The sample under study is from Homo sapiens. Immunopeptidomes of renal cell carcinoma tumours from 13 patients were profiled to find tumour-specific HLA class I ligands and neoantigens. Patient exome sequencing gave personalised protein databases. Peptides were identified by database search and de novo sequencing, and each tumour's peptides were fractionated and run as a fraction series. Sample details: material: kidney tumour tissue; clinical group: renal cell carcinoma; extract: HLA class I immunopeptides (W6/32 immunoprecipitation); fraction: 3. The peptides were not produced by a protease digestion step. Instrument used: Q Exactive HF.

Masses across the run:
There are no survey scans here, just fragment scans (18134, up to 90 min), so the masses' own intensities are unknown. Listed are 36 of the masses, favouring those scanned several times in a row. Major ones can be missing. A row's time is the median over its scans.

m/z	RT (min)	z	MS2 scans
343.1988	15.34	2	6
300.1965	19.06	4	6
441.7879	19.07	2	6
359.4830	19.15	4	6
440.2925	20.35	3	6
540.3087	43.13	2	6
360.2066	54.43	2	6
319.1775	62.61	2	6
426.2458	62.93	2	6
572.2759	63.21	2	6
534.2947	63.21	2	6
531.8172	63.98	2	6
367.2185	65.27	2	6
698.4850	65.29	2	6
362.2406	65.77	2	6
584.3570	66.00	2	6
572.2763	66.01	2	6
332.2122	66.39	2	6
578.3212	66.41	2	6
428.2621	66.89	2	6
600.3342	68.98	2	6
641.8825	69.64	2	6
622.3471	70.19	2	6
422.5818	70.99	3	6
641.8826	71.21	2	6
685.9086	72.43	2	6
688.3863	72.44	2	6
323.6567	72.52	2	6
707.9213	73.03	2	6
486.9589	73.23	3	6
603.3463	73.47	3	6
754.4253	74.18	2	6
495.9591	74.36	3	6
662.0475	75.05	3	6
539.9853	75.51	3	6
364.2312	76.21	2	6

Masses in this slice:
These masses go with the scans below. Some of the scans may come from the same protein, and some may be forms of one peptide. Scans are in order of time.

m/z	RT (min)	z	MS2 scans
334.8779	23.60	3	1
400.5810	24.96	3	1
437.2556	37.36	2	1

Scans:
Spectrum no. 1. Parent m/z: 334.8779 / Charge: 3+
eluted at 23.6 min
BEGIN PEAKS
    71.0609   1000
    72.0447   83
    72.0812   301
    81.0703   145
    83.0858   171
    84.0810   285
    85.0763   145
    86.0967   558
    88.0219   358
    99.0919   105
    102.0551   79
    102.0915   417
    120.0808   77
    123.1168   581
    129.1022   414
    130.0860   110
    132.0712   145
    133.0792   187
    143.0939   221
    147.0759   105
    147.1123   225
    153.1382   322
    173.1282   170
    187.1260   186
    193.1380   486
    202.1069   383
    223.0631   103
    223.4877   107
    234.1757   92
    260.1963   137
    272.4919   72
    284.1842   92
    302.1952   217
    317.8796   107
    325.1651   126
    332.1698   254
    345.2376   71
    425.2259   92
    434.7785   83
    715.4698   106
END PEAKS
Annotation: y(1) at 147.1123, y(2) at 260.1963, y(6) at 715.4698, y(1)-H2O at 129.1022, y(1)-NH3 at 130.0860, a(2) at 147.0759, immonium V at 72.0812, immonium K-NH3 at 84.0810, immonium L/I at 86.0967
Match: SSIKDLVLK
Match probability: 90%
From: E3 UFM1-protein ligase 1 (UFL1, O94874)

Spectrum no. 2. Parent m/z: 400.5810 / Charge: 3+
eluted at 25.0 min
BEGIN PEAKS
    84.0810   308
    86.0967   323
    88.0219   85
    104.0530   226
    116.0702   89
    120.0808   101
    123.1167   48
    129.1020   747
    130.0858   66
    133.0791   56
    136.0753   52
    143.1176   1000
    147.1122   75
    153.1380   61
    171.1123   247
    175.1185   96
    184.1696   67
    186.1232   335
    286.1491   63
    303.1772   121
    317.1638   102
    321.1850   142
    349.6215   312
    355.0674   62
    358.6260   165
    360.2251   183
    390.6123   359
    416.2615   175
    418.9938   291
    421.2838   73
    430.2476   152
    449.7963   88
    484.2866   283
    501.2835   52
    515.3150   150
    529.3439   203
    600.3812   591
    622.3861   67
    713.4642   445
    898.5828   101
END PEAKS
Annotation: y(1) at 175.1185, y(2) at 303.1772, y(3) at 416.2615, y(4) at 529.3439, y(5) at 600.3812, y(6) at 713.4642, y(7)++ at 421.2838, y(8) at 898.5828, y(8)++ at 449.7963, y(9)++ at 515.3150, b(2) at 171.1123, y(2)-NH3 at 286.1491, a(2) at 143.1176, internal GK at 186.1232, internal MGK at 317.1638, internal MGKI at 430.2476, immonium K-NH3 at 84.0810, immonium L/I at 86.0967, immonium M at 104.0530
Match: AVMGKIALIQR
Match probability: 99%
From: ER degradation-enhancing alpha-mannosidase-like protein 3 (EDEM3, Q9BZQ6)

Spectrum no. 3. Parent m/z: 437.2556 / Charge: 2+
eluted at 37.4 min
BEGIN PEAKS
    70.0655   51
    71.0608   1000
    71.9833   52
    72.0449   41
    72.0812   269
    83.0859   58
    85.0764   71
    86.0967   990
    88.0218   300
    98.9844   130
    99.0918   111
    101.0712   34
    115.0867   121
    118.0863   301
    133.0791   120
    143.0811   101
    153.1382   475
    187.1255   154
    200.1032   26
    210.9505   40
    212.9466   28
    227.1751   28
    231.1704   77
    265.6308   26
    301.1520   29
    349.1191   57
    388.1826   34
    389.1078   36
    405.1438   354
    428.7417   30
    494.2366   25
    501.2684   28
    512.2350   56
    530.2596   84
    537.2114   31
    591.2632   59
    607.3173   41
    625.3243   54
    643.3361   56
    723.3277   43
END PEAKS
Annotation: y(1) at 118.0863, y(2) at 231.1704, b(2) at 143.0811, b(6) at 530.2596, b(7) at 643.3361, b(7)-H2O at 625.3243, a(2) at 115.0867, parent-NH3++ at 428.7417, internal TAQ at 301.1520, internal STAQ at 388.1826, immonium V at 72.0812, immonium L/I at 86.0967, immonium Q at 101.0712
Match: AASTAQLLV
Match probability: 95%
From: Talin-1 (TLN1, Q9Y490) (or a close relative)

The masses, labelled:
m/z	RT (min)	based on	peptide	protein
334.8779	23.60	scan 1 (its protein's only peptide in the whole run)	SSIKDLVLK	UFL1 (rests on one peptide)
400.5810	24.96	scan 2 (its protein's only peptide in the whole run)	AVMGKIALIQR	EDEM3 (rests on one peptide)
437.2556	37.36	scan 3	AASTAQLLV	TLN1 (or a close relative)